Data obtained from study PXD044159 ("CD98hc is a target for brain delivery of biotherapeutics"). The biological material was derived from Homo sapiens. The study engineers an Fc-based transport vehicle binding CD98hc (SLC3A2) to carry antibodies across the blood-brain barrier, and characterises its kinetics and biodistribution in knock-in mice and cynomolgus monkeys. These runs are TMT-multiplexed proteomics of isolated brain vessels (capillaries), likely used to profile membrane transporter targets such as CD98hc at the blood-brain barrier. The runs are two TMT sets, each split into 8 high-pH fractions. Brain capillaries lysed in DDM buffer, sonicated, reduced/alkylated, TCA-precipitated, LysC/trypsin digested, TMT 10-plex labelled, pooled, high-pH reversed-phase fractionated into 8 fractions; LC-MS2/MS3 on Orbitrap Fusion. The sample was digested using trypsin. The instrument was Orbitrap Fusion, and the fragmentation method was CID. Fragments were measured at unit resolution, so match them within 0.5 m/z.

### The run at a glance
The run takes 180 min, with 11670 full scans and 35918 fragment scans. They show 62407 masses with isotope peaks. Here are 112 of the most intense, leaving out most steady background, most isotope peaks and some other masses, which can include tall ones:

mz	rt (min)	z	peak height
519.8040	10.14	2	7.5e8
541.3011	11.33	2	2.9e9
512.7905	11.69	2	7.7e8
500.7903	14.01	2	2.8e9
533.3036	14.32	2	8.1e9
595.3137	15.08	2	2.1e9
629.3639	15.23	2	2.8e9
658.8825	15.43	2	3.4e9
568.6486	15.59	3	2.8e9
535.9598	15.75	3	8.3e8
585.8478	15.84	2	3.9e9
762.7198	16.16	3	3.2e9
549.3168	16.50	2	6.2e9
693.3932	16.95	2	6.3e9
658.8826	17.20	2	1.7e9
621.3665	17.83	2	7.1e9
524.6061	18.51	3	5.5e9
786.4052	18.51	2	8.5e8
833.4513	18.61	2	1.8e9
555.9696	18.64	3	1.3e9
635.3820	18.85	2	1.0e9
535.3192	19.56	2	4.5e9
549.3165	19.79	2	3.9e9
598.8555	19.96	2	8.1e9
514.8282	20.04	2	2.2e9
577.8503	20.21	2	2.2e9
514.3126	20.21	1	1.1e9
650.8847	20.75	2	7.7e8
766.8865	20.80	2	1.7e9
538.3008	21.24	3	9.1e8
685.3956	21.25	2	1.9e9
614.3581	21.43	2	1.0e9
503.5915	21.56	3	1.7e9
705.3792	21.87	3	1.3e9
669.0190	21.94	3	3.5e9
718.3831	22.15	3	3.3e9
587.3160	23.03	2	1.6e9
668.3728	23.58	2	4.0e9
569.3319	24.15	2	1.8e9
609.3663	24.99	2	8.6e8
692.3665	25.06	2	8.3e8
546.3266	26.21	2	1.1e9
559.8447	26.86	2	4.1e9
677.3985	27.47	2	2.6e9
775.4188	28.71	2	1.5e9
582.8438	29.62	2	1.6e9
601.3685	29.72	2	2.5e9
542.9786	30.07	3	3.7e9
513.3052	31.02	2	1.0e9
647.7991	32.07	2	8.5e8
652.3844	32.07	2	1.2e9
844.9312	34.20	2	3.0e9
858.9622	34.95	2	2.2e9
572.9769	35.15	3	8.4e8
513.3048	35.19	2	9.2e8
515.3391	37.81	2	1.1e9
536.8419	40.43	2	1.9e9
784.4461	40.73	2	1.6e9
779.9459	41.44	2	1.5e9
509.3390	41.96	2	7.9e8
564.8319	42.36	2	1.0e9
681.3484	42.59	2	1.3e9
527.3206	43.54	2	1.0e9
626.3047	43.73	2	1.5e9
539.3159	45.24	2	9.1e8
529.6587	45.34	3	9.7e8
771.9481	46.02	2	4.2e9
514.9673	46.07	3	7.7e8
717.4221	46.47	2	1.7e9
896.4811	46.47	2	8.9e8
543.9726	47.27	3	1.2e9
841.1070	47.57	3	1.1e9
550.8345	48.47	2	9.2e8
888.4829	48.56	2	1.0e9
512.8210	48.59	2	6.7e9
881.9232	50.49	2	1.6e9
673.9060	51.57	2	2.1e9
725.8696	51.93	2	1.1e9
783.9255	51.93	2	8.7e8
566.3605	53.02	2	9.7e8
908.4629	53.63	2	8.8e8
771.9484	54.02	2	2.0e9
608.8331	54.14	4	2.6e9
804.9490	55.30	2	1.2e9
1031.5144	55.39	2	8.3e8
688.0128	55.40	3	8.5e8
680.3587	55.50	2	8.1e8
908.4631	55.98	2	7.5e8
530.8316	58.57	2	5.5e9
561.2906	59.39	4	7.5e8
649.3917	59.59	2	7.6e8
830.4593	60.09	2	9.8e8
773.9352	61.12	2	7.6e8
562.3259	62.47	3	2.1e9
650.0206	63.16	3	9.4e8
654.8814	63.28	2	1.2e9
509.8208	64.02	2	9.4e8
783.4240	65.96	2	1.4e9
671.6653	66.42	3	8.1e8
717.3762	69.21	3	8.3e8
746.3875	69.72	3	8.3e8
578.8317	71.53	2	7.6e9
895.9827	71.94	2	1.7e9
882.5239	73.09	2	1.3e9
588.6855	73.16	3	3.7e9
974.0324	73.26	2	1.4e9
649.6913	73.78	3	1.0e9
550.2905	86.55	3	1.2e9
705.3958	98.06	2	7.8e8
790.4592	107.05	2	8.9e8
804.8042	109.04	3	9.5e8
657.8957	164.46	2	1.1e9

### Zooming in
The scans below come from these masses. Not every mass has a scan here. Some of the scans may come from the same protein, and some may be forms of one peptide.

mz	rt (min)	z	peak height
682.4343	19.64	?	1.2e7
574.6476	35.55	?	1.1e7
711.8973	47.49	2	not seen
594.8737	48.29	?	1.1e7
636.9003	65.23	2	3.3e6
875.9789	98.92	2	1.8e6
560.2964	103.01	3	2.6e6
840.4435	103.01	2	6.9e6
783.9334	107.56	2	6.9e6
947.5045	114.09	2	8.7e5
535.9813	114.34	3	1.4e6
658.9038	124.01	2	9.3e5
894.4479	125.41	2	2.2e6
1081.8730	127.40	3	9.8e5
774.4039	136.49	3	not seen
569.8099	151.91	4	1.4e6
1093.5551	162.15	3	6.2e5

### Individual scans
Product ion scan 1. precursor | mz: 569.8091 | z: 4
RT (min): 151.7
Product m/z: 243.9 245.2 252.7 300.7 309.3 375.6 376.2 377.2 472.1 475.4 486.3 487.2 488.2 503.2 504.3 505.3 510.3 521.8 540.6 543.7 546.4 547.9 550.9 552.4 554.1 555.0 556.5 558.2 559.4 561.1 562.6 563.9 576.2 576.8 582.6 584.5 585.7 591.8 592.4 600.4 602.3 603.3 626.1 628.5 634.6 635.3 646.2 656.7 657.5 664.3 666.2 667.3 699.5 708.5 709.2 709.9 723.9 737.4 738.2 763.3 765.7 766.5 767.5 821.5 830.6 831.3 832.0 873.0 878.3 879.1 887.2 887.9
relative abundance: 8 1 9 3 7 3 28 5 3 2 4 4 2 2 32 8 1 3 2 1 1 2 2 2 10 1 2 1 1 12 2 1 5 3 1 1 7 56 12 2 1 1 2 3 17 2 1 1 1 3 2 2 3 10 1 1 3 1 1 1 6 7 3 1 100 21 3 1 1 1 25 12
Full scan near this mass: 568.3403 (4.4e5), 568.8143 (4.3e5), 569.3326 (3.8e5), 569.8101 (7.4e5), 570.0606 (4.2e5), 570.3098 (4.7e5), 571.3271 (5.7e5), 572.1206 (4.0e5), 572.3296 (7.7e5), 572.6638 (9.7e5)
Annotated peaks: 376.2 y1 +K(tmt), 504.3 y2 +Q, 252.7 y2++, 723.9 y10++, 708.5 b11++, 887.2 b14++ +DEL, 486.3 y2-H2O, 487.2 y2-NH3, 830.6 b13++ or b6, 377.2 y1 iso1, 488.2 y2-NH3 iso1, 505.3 y2 iso1
Peptide call: (tmt)-ASIVDDIHSTFDELQK(tmt)
Match confidence: near certain, 99%
Other possibilities: nothing close
Protein: Tripartite motif-containing protein 2 (TRIM2, Q9C040)

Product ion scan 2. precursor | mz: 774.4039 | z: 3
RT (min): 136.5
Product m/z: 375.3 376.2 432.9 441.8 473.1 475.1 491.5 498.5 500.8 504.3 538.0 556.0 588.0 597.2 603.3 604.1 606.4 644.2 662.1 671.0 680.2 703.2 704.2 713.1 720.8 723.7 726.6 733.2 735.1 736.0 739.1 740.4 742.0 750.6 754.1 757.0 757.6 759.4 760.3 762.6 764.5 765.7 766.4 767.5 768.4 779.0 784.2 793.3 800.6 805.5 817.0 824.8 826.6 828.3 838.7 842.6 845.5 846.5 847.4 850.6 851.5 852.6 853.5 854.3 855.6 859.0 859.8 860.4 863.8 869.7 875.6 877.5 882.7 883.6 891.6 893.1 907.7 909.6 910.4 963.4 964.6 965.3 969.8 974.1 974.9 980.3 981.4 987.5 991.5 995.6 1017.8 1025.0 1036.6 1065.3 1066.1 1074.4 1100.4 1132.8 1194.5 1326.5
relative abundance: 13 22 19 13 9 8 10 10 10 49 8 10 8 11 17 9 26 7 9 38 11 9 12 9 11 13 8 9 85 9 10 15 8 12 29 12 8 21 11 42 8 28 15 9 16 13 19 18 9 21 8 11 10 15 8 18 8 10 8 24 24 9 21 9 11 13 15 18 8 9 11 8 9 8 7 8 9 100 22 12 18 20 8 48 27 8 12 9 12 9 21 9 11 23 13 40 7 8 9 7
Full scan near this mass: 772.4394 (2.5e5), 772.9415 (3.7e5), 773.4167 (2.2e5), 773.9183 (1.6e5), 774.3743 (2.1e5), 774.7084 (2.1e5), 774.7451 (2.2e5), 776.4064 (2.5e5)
Annotated peaks: 375.3 y3 +SLR, 504.3 y4 +E, 603.3 y5 +V, 853.5 y7 +SY, 981.4 y8 +Q, 1326.5 y11 +DTE, 893.1 y15++, 441.8 b6++, 995.6 b7 +L, 498.5 b7++, 671.0 b10++ +DTE, 735.1 b11++ +Q, 909.6 b14++ +SYV, 974.1 b15++ +E, 1017.8 b16++ +S, 1074.4 b17++ +L, 556.0 y9++ or b8++, 606.4 y10++ or b9++, 604.1 y5 iso1, 854.3 y7 iso1
Peptide call: (tmt)-HVAMTLLDTEQSYVESLR
Match confidence: near certain, 99%
Other possibilities: nothing close
Protein: Rho guanine nucleotide exchange factor 17 (ARHGEF17, Q96PE2)

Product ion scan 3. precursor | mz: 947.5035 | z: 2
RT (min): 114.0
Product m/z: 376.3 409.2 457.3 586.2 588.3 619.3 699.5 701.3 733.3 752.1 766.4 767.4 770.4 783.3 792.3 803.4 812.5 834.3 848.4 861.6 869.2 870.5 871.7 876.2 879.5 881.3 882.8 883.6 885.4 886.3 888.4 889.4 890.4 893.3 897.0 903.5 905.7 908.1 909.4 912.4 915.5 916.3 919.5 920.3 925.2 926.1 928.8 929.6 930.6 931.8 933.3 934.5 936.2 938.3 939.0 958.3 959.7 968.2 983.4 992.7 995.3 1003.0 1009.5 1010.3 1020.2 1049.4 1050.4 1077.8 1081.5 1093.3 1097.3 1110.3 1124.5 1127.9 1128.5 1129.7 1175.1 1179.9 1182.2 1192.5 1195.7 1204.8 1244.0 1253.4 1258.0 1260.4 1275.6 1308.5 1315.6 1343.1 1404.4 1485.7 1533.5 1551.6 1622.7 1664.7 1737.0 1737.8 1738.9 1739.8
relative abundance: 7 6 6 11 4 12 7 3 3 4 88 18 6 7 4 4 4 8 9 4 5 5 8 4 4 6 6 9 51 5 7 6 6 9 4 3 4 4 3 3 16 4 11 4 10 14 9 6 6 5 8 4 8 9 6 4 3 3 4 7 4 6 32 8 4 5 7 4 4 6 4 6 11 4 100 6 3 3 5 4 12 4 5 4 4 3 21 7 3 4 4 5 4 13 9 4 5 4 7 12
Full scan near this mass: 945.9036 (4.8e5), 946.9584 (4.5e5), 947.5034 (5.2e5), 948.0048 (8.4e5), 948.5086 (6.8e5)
Annotated peaks: 409.2 y3 +HPR, 619.3 y5 +PL, 766.4 y6 +F, 1009.5 y8 +QD, 1124.5 y9 +D, 1195.7 y10 +A, 1308.5 y11 +L, 1551.6 y13 +NE, 457.3 b2 +(tmt)-LN, 586.2 b3 +E, 699.5 b4 +L, 770.4 b5 +A, 885.4 b6 +D, 1128.5 b8 +QD, 1275.6 b9 +F, 1485.7 b11 +PL, 1622.7 b12 +H, 938.3 precursor-H2O++, 767.4 y6 iso1, 886.3 b6 iso1, 1010.3 y8 iso1, 1129.7 b8 iso1
Peptide call: (tmt)-LNELADQDFPLHPR
Match confidence: near certain, 99%
Other possibilities: nothing close
Protein: Tripartite motif-containing protein 2 (TRIM2, Q9C040)

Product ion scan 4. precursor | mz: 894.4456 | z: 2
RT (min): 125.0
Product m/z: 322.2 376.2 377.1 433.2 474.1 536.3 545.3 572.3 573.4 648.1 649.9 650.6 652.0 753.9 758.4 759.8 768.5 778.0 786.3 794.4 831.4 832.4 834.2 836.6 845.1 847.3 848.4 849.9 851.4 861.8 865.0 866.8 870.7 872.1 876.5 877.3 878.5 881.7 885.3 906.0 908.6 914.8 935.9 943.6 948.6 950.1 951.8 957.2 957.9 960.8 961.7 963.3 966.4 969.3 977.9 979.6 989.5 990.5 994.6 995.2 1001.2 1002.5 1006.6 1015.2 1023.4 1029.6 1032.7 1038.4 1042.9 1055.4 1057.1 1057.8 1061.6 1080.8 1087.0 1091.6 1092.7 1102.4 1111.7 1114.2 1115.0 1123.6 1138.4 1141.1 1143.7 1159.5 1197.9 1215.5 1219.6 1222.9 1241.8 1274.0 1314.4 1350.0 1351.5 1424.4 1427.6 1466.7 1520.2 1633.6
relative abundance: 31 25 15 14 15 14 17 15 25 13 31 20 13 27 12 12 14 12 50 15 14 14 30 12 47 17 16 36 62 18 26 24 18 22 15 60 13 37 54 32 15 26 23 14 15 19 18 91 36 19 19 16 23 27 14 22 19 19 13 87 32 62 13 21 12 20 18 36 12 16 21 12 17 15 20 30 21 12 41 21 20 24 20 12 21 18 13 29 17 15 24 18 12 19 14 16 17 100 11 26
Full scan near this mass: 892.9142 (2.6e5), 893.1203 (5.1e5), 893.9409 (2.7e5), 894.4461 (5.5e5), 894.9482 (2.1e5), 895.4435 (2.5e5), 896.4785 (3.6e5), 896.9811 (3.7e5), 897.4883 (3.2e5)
Annotated peaks: 322.2 y2 +FR, 786.3 y6, 1102.4 y10, 1215.5 y11 +I, 1314.4 y12 +V, 1427.6 y13 +L, 474.1 b2 +(tmt)-ML, 573.4 b3 +V, 1002.5 b8, 1466.7 b12, 545.3 a3, 885.3 precursor-H2O++
Peptide call: (tmt)-MLVISGGDGYEDFR
Match confidence: near certain, 99%
Other possibilities: nothing close
Protein: Rho guanine nucleotide exchange factor 17 (ARHGEF17, Q96PE2)

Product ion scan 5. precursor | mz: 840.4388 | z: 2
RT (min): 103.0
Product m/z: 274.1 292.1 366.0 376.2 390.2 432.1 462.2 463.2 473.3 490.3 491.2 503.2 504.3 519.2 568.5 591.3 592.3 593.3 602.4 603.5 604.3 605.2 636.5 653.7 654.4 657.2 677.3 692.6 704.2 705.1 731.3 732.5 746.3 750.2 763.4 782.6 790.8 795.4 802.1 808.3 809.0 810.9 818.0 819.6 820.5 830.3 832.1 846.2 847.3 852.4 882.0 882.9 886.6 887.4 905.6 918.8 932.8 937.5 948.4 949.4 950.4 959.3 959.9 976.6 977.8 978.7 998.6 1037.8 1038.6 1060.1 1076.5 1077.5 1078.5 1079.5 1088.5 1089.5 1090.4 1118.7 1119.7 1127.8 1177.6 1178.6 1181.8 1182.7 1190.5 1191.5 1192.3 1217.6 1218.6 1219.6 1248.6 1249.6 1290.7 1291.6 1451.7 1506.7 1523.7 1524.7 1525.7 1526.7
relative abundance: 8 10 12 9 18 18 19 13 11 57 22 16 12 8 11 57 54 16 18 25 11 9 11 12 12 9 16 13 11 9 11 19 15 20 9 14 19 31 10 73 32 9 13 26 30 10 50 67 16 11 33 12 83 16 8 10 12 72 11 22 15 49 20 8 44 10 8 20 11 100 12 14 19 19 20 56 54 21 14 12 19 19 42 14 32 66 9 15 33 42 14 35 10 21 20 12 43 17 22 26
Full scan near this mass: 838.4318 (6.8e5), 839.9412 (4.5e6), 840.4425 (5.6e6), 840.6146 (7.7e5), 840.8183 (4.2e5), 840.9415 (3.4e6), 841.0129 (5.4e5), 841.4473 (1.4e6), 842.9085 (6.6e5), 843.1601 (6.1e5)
Annotated peaks: 274.1 y2 +VR, 591.3 y5 +VAF, 763.4 y7 +GD, 949.4 y9 +N(deam)A, 1078.5 y10 +E, 1177.6 y11 +V, 1290.7 y12 +L, 390.2 b1 +(tmt)-C(cam), 503.2 b2 +L, 602.4 b3 +V, 731.3 b4 +E, 846.2 b5 +N(deam), 1089.5 b8 +AGD, 847.3 b5 iso1, 950.4 y9 iso1
Peptide call: (tmt)-C(cam)LVEN(deam)AGDVAFVR
Match confidence: very likely, 95%
Other possibilities: nothing close
Protein: Melanotransferrin (MELTF, P08582)

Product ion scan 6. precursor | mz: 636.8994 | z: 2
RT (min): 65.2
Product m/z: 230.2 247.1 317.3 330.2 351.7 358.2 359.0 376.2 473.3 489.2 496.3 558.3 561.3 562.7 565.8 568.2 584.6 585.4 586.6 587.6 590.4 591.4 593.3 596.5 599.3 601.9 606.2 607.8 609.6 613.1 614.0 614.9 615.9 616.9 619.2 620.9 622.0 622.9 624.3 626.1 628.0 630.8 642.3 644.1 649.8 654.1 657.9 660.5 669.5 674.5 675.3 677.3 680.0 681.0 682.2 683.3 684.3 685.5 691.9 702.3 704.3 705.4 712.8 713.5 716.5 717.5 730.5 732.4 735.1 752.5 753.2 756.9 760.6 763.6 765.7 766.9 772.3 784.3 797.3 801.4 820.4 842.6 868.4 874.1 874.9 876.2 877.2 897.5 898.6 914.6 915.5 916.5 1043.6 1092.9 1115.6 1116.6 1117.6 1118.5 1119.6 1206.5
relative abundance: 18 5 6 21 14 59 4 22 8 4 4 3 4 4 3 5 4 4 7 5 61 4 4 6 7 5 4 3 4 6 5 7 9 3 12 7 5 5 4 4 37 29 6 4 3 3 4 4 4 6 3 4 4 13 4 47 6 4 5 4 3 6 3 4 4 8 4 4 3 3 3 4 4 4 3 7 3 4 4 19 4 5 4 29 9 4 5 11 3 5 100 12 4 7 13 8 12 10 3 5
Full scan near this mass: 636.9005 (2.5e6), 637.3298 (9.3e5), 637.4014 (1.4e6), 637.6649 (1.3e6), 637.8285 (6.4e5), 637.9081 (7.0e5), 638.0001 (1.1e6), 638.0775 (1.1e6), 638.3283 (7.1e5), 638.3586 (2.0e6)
Annotated peaks: 376.2 y1 +K(tmt), 489.2 y2 +L, 590.4 y3 +T, 705.4 y4 +D, 915.5 y6 +PL, 358.2 b1 +(tmt)-Q, 568.2 b3 +PL, 683.3 b4 +D, 784.3 b5 +T, 897.5 b6 +L, 801.4 y5-NH3, 330.2 a1, 628.0 precursor-H2O++, 359.0 b1 iso1, 591.4 y3 iso1, 684.3 b4 iso1, 916.5 y6 iso1
Peptide call: (tmt)-QPLDTLK(tmt)
Match confidence: very likely, 85%
Other possibilities: (tmt)-QPLDTIK(tmt) (long shot, 5%)
Protein: Mitochondrial amidoxime reducing component 2 (MTARC2, Q969Z3) (or a close relative)

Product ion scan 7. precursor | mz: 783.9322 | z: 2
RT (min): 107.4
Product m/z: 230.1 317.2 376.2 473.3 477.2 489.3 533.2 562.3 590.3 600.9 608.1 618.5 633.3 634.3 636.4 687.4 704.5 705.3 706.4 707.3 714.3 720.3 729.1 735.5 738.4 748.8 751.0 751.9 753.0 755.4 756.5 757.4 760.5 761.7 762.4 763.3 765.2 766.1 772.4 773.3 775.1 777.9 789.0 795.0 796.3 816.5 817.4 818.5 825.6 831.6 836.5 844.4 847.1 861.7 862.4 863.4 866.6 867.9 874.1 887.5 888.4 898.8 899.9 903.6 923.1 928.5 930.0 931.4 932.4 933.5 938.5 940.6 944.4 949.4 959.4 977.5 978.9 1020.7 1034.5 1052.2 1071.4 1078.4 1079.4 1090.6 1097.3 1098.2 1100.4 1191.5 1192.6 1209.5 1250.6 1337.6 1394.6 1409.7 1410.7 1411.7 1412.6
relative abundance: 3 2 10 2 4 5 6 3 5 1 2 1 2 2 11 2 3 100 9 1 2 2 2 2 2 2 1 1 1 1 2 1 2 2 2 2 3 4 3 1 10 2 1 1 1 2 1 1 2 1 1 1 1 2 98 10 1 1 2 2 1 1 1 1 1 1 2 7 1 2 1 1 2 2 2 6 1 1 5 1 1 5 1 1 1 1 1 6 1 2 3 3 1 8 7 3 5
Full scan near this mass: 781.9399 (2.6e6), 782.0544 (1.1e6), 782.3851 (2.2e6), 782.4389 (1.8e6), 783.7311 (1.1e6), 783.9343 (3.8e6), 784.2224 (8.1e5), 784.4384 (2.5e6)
Annotated peaks: 376.2 y1 +K(tmt), 489.3 y2 +L, 636.4 y3 +F, 862.4 y5 +PE, 977.5 y6 +D, 1250.6 y8 +C(cam)L, 317.2 b1 +(tmt)-S, 477.2 b2 +C(cam), 590.3 b3 +L, 705.3 b4 +D, 931.4 b6 +PE, 1078.4 b7 +F, 1191.5 b8 +L, 959.4 y6-H2O, 687.4 b4-H2O, 562.3 a3, 775.1 precursor-H2O++, 706.4 b4 iso1, 863.4 y5 iso1, 932.4 b6 iso1, 1079.4 b7 iso1, 1192.6 b8 iso1
Peptide call: (tmt)-SC(cam)LDPEFLK(tmt)
Match confidence: near certain, 99%
Other possibilities: nothing close
Protein: Rho guanine nucleotide exchange factor 17 (ARHGEF17, Q96PE2)

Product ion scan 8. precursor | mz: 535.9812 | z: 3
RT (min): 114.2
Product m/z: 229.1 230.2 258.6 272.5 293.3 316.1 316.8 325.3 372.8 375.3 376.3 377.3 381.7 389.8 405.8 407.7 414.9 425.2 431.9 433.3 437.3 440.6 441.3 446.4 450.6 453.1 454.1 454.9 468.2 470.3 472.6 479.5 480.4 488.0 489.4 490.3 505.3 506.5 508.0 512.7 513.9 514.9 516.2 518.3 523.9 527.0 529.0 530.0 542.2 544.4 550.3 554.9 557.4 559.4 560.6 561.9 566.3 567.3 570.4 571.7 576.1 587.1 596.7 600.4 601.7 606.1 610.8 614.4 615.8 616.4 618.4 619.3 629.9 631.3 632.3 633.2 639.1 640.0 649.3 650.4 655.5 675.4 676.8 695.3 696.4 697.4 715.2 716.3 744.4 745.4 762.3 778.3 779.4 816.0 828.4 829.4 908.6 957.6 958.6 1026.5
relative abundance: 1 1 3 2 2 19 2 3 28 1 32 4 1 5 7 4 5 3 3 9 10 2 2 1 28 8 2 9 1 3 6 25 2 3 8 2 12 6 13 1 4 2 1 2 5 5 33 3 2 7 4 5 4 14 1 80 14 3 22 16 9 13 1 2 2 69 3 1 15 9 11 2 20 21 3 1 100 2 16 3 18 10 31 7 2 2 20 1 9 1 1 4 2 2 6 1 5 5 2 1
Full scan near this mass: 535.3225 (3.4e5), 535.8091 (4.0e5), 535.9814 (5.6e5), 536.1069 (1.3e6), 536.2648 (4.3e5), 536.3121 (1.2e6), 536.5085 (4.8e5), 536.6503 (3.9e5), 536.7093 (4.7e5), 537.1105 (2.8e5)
Annotated peaks: 376.3 y1 +K(tmt), 489.4 y2 +I, 649.3 y3 +C(cam), 778.3 y4 +E, 828.4 b6, 414.9 b6++, 957.6 b7 +E, 479.5 b7++, 559.4 b8++ +C(cam), 615.8 b9++ +I, 631.3 y3-H2O, 437.3 y5-H2O++, 377.3 y1 iso1, 490.3 y2 iso1, 650.4 y3 iso1, 779.4 y4 iso1, 829.4 b6 iso1, 958.6 b7 iso1
Peptide call: (tmt)-ALEATIEC(cam)IK(tmt)
Match confidence: very likely, 90%
Other possibilities: nothing close
Protein: Talin-2 (TLN2, Q9Y4G6)

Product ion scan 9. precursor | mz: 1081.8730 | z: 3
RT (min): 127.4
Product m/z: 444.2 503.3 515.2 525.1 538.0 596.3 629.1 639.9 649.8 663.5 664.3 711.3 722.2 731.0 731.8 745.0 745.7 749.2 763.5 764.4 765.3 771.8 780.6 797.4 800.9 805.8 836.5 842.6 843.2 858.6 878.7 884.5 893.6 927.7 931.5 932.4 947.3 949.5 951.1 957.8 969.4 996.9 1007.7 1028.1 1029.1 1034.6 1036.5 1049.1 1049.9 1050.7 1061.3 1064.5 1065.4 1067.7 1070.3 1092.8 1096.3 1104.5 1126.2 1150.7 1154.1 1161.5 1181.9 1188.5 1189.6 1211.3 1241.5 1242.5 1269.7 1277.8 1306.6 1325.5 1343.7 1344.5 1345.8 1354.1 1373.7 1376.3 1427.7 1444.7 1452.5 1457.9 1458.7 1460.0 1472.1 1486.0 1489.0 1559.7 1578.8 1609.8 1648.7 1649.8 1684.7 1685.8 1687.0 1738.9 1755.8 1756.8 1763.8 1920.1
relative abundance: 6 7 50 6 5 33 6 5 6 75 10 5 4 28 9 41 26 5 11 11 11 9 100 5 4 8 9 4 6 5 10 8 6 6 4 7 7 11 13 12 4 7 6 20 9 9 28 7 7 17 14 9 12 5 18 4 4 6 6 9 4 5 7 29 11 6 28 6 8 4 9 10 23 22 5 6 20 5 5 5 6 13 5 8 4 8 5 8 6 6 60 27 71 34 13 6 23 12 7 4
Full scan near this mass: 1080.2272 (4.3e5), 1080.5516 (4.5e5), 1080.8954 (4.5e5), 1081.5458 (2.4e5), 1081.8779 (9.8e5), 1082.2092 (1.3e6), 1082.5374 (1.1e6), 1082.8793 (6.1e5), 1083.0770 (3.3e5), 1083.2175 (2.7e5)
Annotated peaks: 444.2 y4, 1343.7 y12, 1684.7 y15 +PED, 1755.8 y16 +A, 878.7 y16++, 771.8 y21+++, 1241.5 y23++ +PA, 763.5 b5, 931.5 b7 +PA, 1188.5 b10 +AGE, 1325.5 b11 +H, 663.5 b11++, 745.0 b12++ +Y, 1559.7 b13 +A, 780.6 b13++, 893.6 b15++ +PE, 1486.0 b26++, 951.1 b16++ or y17-H2O++, 1189.6 b10 iso1, 1344.5 y12 iso1, 1685.8 y15 iso1, 1756.8 y16 iso1
Peptide call: (tmt)-TYGLVPAAGEHYAPEDSSNSYYVVAVVR
Match confidence: near certain, 99%
Other possibilities: nothing close
Protein: Melanotransferrin (MELTF, P08582)

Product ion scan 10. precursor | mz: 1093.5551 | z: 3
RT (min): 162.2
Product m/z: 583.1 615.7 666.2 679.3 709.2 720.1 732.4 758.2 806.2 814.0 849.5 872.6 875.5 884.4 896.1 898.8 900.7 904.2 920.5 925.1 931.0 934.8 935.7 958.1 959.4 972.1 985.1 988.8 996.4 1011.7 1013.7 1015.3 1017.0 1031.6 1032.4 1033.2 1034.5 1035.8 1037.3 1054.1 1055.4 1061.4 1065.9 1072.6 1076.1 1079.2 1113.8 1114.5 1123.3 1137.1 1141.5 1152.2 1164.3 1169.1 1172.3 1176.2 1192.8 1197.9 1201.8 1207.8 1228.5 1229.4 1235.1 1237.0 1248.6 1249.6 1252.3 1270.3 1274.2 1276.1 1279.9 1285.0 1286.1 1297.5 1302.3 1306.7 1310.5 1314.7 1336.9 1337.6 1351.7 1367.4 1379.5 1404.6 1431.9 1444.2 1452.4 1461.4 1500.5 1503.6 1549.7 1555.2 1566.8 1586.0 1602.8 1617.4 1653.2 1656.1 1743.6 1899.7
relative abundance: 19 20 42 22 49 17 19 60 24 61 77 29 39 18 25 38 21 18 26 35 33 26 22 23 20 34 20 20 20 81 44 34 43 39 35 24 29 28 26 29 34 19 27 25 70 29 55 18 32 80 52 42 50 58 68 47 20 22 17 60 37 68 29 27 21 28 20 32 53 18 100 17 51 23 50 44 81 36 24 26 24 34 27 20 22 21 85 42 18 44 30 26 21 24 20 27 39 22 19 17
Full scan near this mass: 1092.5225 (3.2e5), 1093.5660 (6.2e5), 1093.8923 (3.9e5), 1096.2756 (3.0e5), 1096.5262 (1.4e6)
Annotated peaks: 709.2 y6, 1034.5 y9 +VIL, 1249.6 y11 +TN, 959.4 y17++, 1279.9 y23++, 1337.6 y24++ +D, 920.5 b6, 1248.6 b9 +ISQ, 958.1 b15++, 1065.9 b17++ +DT, 1123.3 b18++ +N, 1229.4 b20++ +VI, 1286.1 b21++ +L, 1452.4 b24++ +SMD, 1500.5 b25-H2O++
Peptide call: (tmt)-VLYDAEISQIHQ(deam)SVTDTNVILSMDNSR
Match confidence: toss-up, 45%
Other possibilities: (tmt)-VLYDAEISQIHQSVTDTNVILSMDNSR as its M+1 isotope (long shot, 20%)
Protein: Keratin, type II cytoskeletal 2 epidermal (KRT2, P35908) (or a close relative), a common contaminant, if the peptide is right

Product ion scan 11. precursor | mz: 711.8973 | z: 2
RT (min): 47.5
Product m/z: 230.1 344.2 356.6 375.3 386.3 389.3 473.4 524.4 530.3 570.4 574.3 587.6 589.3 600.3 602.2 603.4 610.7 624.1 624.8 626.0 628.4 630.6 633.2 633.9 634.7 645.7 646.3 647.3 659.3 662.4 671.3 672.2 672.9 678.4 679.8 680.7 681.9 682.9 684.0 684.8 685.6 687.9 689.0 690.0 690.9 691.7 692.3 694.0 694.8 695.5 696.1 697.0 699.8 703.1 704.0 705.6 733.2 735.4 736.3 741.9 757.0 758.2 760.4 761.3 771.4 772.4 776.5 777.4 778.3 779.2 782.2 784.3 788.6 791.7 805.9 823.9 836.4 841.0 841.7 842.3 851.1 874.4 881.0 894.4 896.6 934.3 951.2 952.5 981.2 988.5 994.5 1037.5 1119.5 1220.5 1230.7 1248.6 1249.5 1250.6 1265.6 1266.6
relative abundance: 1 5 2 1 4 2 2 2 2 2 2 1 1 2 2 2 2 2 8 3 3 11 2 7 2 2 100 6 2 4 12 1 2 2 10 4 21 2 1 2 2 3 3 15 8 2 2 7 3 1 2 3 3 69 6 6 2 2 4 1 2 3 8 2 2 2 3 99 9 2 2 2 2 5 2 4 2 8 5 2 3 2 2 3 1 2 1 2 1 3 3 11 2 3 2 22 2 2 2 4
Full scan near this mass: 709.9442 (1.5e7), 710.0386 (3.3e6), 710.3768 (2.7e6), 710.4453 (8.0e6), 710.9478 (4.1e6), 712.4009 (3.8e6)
Annotated peaks: 646.3 y6, 874.4 y8 +LD, 1037.5 y9 +Y, 386.3 b1 +(tmt)-R, 662.4 b3 +YL, 777.4 b4 +D, 1248.6 b9, 624.8 b9++, 628.4 y6-H2O, 760.4 b4-NH3, 703.1 precursor-H2O++, 647.3 y6 iso1, 778.3 b4 iso1, 1249.5 b9 iso1
Peptide call: (tmt)-RYLDGLTAER
Match confidence: near certain, 99%
Other possibilities: nothing close
Protein: Keratin, type II cytoskeletal 2 epidermal (KRT2, P35908) (or a close relative), a common contaminant

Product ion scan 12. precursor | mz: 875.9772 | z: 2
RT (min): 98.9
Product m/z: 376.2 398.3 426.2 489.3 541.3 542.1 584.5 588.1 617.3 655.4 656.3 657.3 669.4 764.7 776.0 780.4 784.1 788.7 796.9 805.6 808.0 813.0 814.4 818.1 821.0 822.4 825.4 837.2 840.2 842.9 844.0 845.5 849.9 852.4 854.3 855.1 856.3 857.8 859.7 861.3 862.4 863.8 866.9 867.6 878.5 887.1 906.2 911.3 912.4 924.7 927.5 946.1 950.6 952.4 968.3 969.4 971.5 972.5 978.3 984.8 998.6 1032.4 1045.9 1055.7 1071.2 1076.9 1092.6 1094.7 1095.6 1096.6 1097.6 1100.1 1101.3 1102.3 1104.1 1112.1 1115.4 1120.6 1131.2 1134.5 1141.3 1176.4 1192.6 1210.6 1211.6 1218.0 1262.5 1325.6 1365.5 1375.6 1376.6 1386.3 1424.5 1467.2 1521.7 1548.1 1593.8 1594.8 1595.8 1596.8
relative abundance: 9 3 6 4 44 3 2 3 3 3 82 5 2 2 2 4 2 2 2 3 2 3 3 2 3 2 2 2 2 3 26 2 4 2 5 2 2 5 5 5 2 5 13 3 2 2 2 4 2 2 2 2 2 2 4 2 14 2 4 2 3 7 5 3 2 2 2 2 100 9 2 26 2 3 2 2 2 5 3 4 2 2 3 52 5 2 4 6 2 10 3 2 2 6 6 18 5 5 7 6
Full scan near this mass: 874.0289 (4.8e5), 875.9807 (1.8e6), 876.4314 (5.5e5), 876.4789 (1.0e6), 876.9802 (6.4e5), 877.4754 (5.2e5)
Annotated peaks: 376.2 y1 +K(tmt), 489.3 y2 +L, 617.3 y3 +Q, 780.4 y4 +Y, 998.6 y6 +SM, 1095.6 y7 +P, 1210.6 y8 +D, 1325.6 y9 +D, 426.2 b2 +(tmt)-PV, 541.3 b3 +D, 656.3 b4 +D, 971.5 b7 +PSM, 1134.5 b8 +Y, 1262.5 b9 +Q, 1375.6 b10 +L, 1192.6 y8-H2O, 398.3 a2, 866.9 precursor-H2O++, 657.3 b4 iso1, 972.5 b7 iso1, 1096.6 y7 iso1, 1211.6 y8 iso1, 1376.6 b10 iso1
Peptide call: (tmt)-PVDDPSMYQLK(tmt)
Match confidence: near certain, 99%
Other possibilities: nothing close
Protein: Talin-2 (TLN2, Q9Y4G6)

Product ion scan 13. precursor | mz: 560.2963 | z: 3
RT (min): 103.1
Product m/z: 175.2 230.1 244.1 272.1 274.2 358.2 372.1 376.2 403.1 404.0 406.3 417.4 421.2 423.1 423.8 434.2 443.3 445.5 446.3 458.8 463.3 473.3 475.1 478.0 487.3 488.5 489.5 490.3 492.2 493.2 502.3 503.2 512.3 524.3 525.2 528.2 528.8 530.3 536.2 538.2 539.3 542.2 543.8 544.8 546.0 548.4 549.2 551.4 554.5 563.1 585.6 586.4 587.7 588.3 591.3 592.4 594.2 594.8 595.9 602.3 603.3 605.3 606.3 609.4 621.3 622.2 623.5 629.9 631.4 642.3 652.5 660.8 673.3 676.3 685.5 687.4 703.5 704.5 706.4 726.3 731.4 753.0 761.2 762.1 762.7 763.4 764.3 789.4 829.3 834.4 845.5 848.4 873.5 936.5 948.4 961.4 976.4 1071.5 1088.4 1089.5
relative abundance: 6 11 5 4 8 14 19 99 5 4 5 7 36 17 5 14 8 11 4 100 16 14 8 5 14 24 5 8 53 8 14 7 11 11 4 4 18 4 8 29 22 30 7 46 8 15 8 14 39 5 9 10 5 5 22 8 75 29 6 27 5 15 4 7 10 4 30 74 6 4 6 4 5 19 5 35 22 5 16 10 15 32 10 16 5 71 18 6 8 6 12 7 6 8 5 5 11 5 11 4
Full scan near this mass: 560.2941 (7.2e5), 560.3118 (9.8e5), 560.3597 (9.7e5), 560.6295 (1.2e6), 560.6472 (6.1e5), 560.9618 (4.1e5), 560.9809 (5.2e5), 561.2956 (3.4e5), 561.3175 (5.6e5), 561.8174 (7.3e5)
Against scan 5, the neutral mass is about 1.00 Da lighter. Recurring here: that scan's b3, b4, y2, y5 and y7.
Annotated peaks: 175.2 y1 +R, 274.2 y2 +V, 421.2 y3 +F, 492.2 y4 +A, 591.3 y5 +V, 706.4 y6 +D, 763.4 y7 +G, 834.4 y8 +A, 948.4 y9 +N, 602.3 b3 +(tmt)-C(cam)LV, 731.4 b4 +E, 845.5 b5 +N, 458.8 b6++ +A, 487.3 b7++ +G, 1088.4 b8 +D, 544.8 b8++, 594.2 b9++ +V, 629.9 b10++ +A, 703.5 b11++ +F, 753.0 b12++ +V, 1071.5 b8-NH3, 554.5 precursor-H2O+++, 493.2 y4 iso1, 592.4 y5 iso1, 603.3 b3 iso1, 764.3 y7 iso1, 1089.5 b8 iso1
Peptide call: (tmt)-C(cam)LVENAGDVAFVR
Match confidence: near certain, 99%
Other possibilities: nothing close
Protein: Melanotransferrin (MELTF, P08582)

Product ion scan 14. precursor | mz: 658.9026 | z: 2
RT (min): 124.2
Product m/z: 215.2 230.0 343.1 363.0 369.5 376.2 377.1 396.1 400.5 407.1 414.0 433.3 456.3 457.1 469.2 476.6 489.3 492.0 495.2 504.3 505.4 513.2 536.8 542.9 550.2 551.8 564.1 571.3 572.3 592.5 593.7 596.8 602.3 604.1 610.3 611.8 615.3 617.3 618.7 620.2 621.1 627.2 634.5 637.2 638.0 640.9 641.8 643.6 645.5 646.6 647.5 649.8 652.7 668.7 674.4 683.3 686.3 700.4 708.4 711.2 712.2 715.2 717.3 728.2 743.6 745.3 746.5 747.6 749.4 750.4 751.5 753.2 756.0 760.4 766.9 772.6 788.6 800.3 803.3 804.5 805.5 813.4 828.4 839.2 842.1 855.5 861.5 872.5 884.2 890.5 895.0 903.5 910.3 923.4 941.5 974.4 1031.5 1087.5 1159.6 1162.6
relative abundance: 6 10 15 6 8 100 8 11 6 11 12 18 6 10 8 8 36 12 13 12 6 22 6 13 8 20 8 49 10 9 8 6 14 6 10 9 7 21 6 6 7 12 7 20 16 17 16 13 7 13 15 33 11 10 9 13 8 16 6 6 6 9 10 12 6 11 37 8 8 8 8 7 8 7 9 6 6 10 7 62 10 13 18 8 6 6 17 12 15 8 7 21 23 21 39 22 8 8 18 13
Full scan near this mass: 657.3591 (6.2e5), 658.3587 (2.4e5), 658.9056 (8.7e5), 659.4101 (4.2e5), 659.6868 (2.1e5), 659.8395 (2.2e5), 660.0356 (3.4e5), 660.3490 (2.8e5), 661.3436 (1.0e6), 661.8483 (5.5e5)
Annotated peaks: 376.2 y1 +K(tmt), 489.3 y2 +L, 602.3 y3 +L, 717.3 y4 +D, 804.5 y5 +S, 903.5 y6 +V, 974.4 y7 +A, 1031.5 y8 +G, 551.8 y9++ +A, 343.1 b4, 513.2 b6 +AV, 715.2 b8 +SD, 828.4 b9 +L, 941.5 b10 +L, 396.1 b5-H2O, 495.2 b6-H2O, 923.4 b10-H2O, 649.8 precursor-H2O++, 377.1 y1 iso1, 805.5 y5 iso1
Peptide call: TLAGAVSDLLK(tmt)
Match confidence: near certain, 99%
Other possibilities: nothing close
Protein: Talin-2 (TLN2, Q9Y4G6)

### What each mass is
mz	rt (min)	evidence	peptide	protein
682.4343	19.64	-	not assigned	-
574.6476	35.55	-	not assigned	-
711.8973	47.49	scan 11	(tmt)-RYLDGLTAER	KRT2 (or a close relative), a contaminant
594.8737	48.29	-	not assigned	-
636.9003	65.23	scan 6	(tmt)-QPLDTLK(tmt)	MTARC2 (or a close relative)
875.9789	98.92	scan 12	(tmt)-PVDDPSMYQLK(tmt)	TLN2
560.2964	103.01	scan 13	(tmt)-C(cam)LVENAGDVAFVR	MELTF
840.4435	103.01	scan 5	(tmt)-C(cam)LVEN(deam)AGDVAFVR	MELTF
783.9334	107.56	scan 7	(tmt)-SC(cam)LDPEFLK(tmt)	ARHGEF17
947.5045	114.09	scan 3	(tmt)-LNELADQDFPLHPR	TRIM2
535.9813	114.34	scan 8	(tmt)-ALEATIEC(cam)IK(tmt)	TLN2
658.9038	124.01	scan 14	TLAGAVSDLLK(tmt)	TLN2
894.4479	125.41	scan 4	(tmt)-MLVISGGDGYEDFR	ARHGEF17
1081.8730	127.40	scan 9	(tmt)-TYGLVPAAGEHYAPEDSSNSYYVVAVVR	MELTF
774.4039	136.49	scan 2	(tmt)-HVAMTLLDTEQSYVESLR	ARHGEF17
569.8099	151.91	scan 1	(tmt)-ASIVDDIHSTFDELQK(tmt)	TRIM2
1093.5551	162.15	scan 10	(tmt)-VLYDAEISQIHQ(deam)SVTDTNVILSMDNSR (only a guess)	KRT2 (or a close relative), a contaminant, if the peptide is right

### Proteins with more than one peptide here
- Scans 1 and 3: 2 peptides of Tripartite motif-containing protein 2 (TRIM2, Q9C040). These scans cover residues 198-213 and 281-294 of its 744 residues.
- Scans 2, 4 and 7: 3 peptides of Rho guanine nucleotide exchange factor 17 (ARHGEF17, Q96PE2). These scans cover residues 1069-1086, 1478-1486 and 2024-2037 of its 2063 residues.
- Scans 5, 9 and 13: 2 peptides of Melanotransferrin (MELTF, P08582). These scans cover residues 431-458 and 562-574 of its 738 residues.
- Scans 8, 12 and 14: 3 peptides of Talin-2 (TLN2, Q9Y4G6). These scans cover residues 617-627, 2106-2116 and 2146-2155 of its 2542 residues.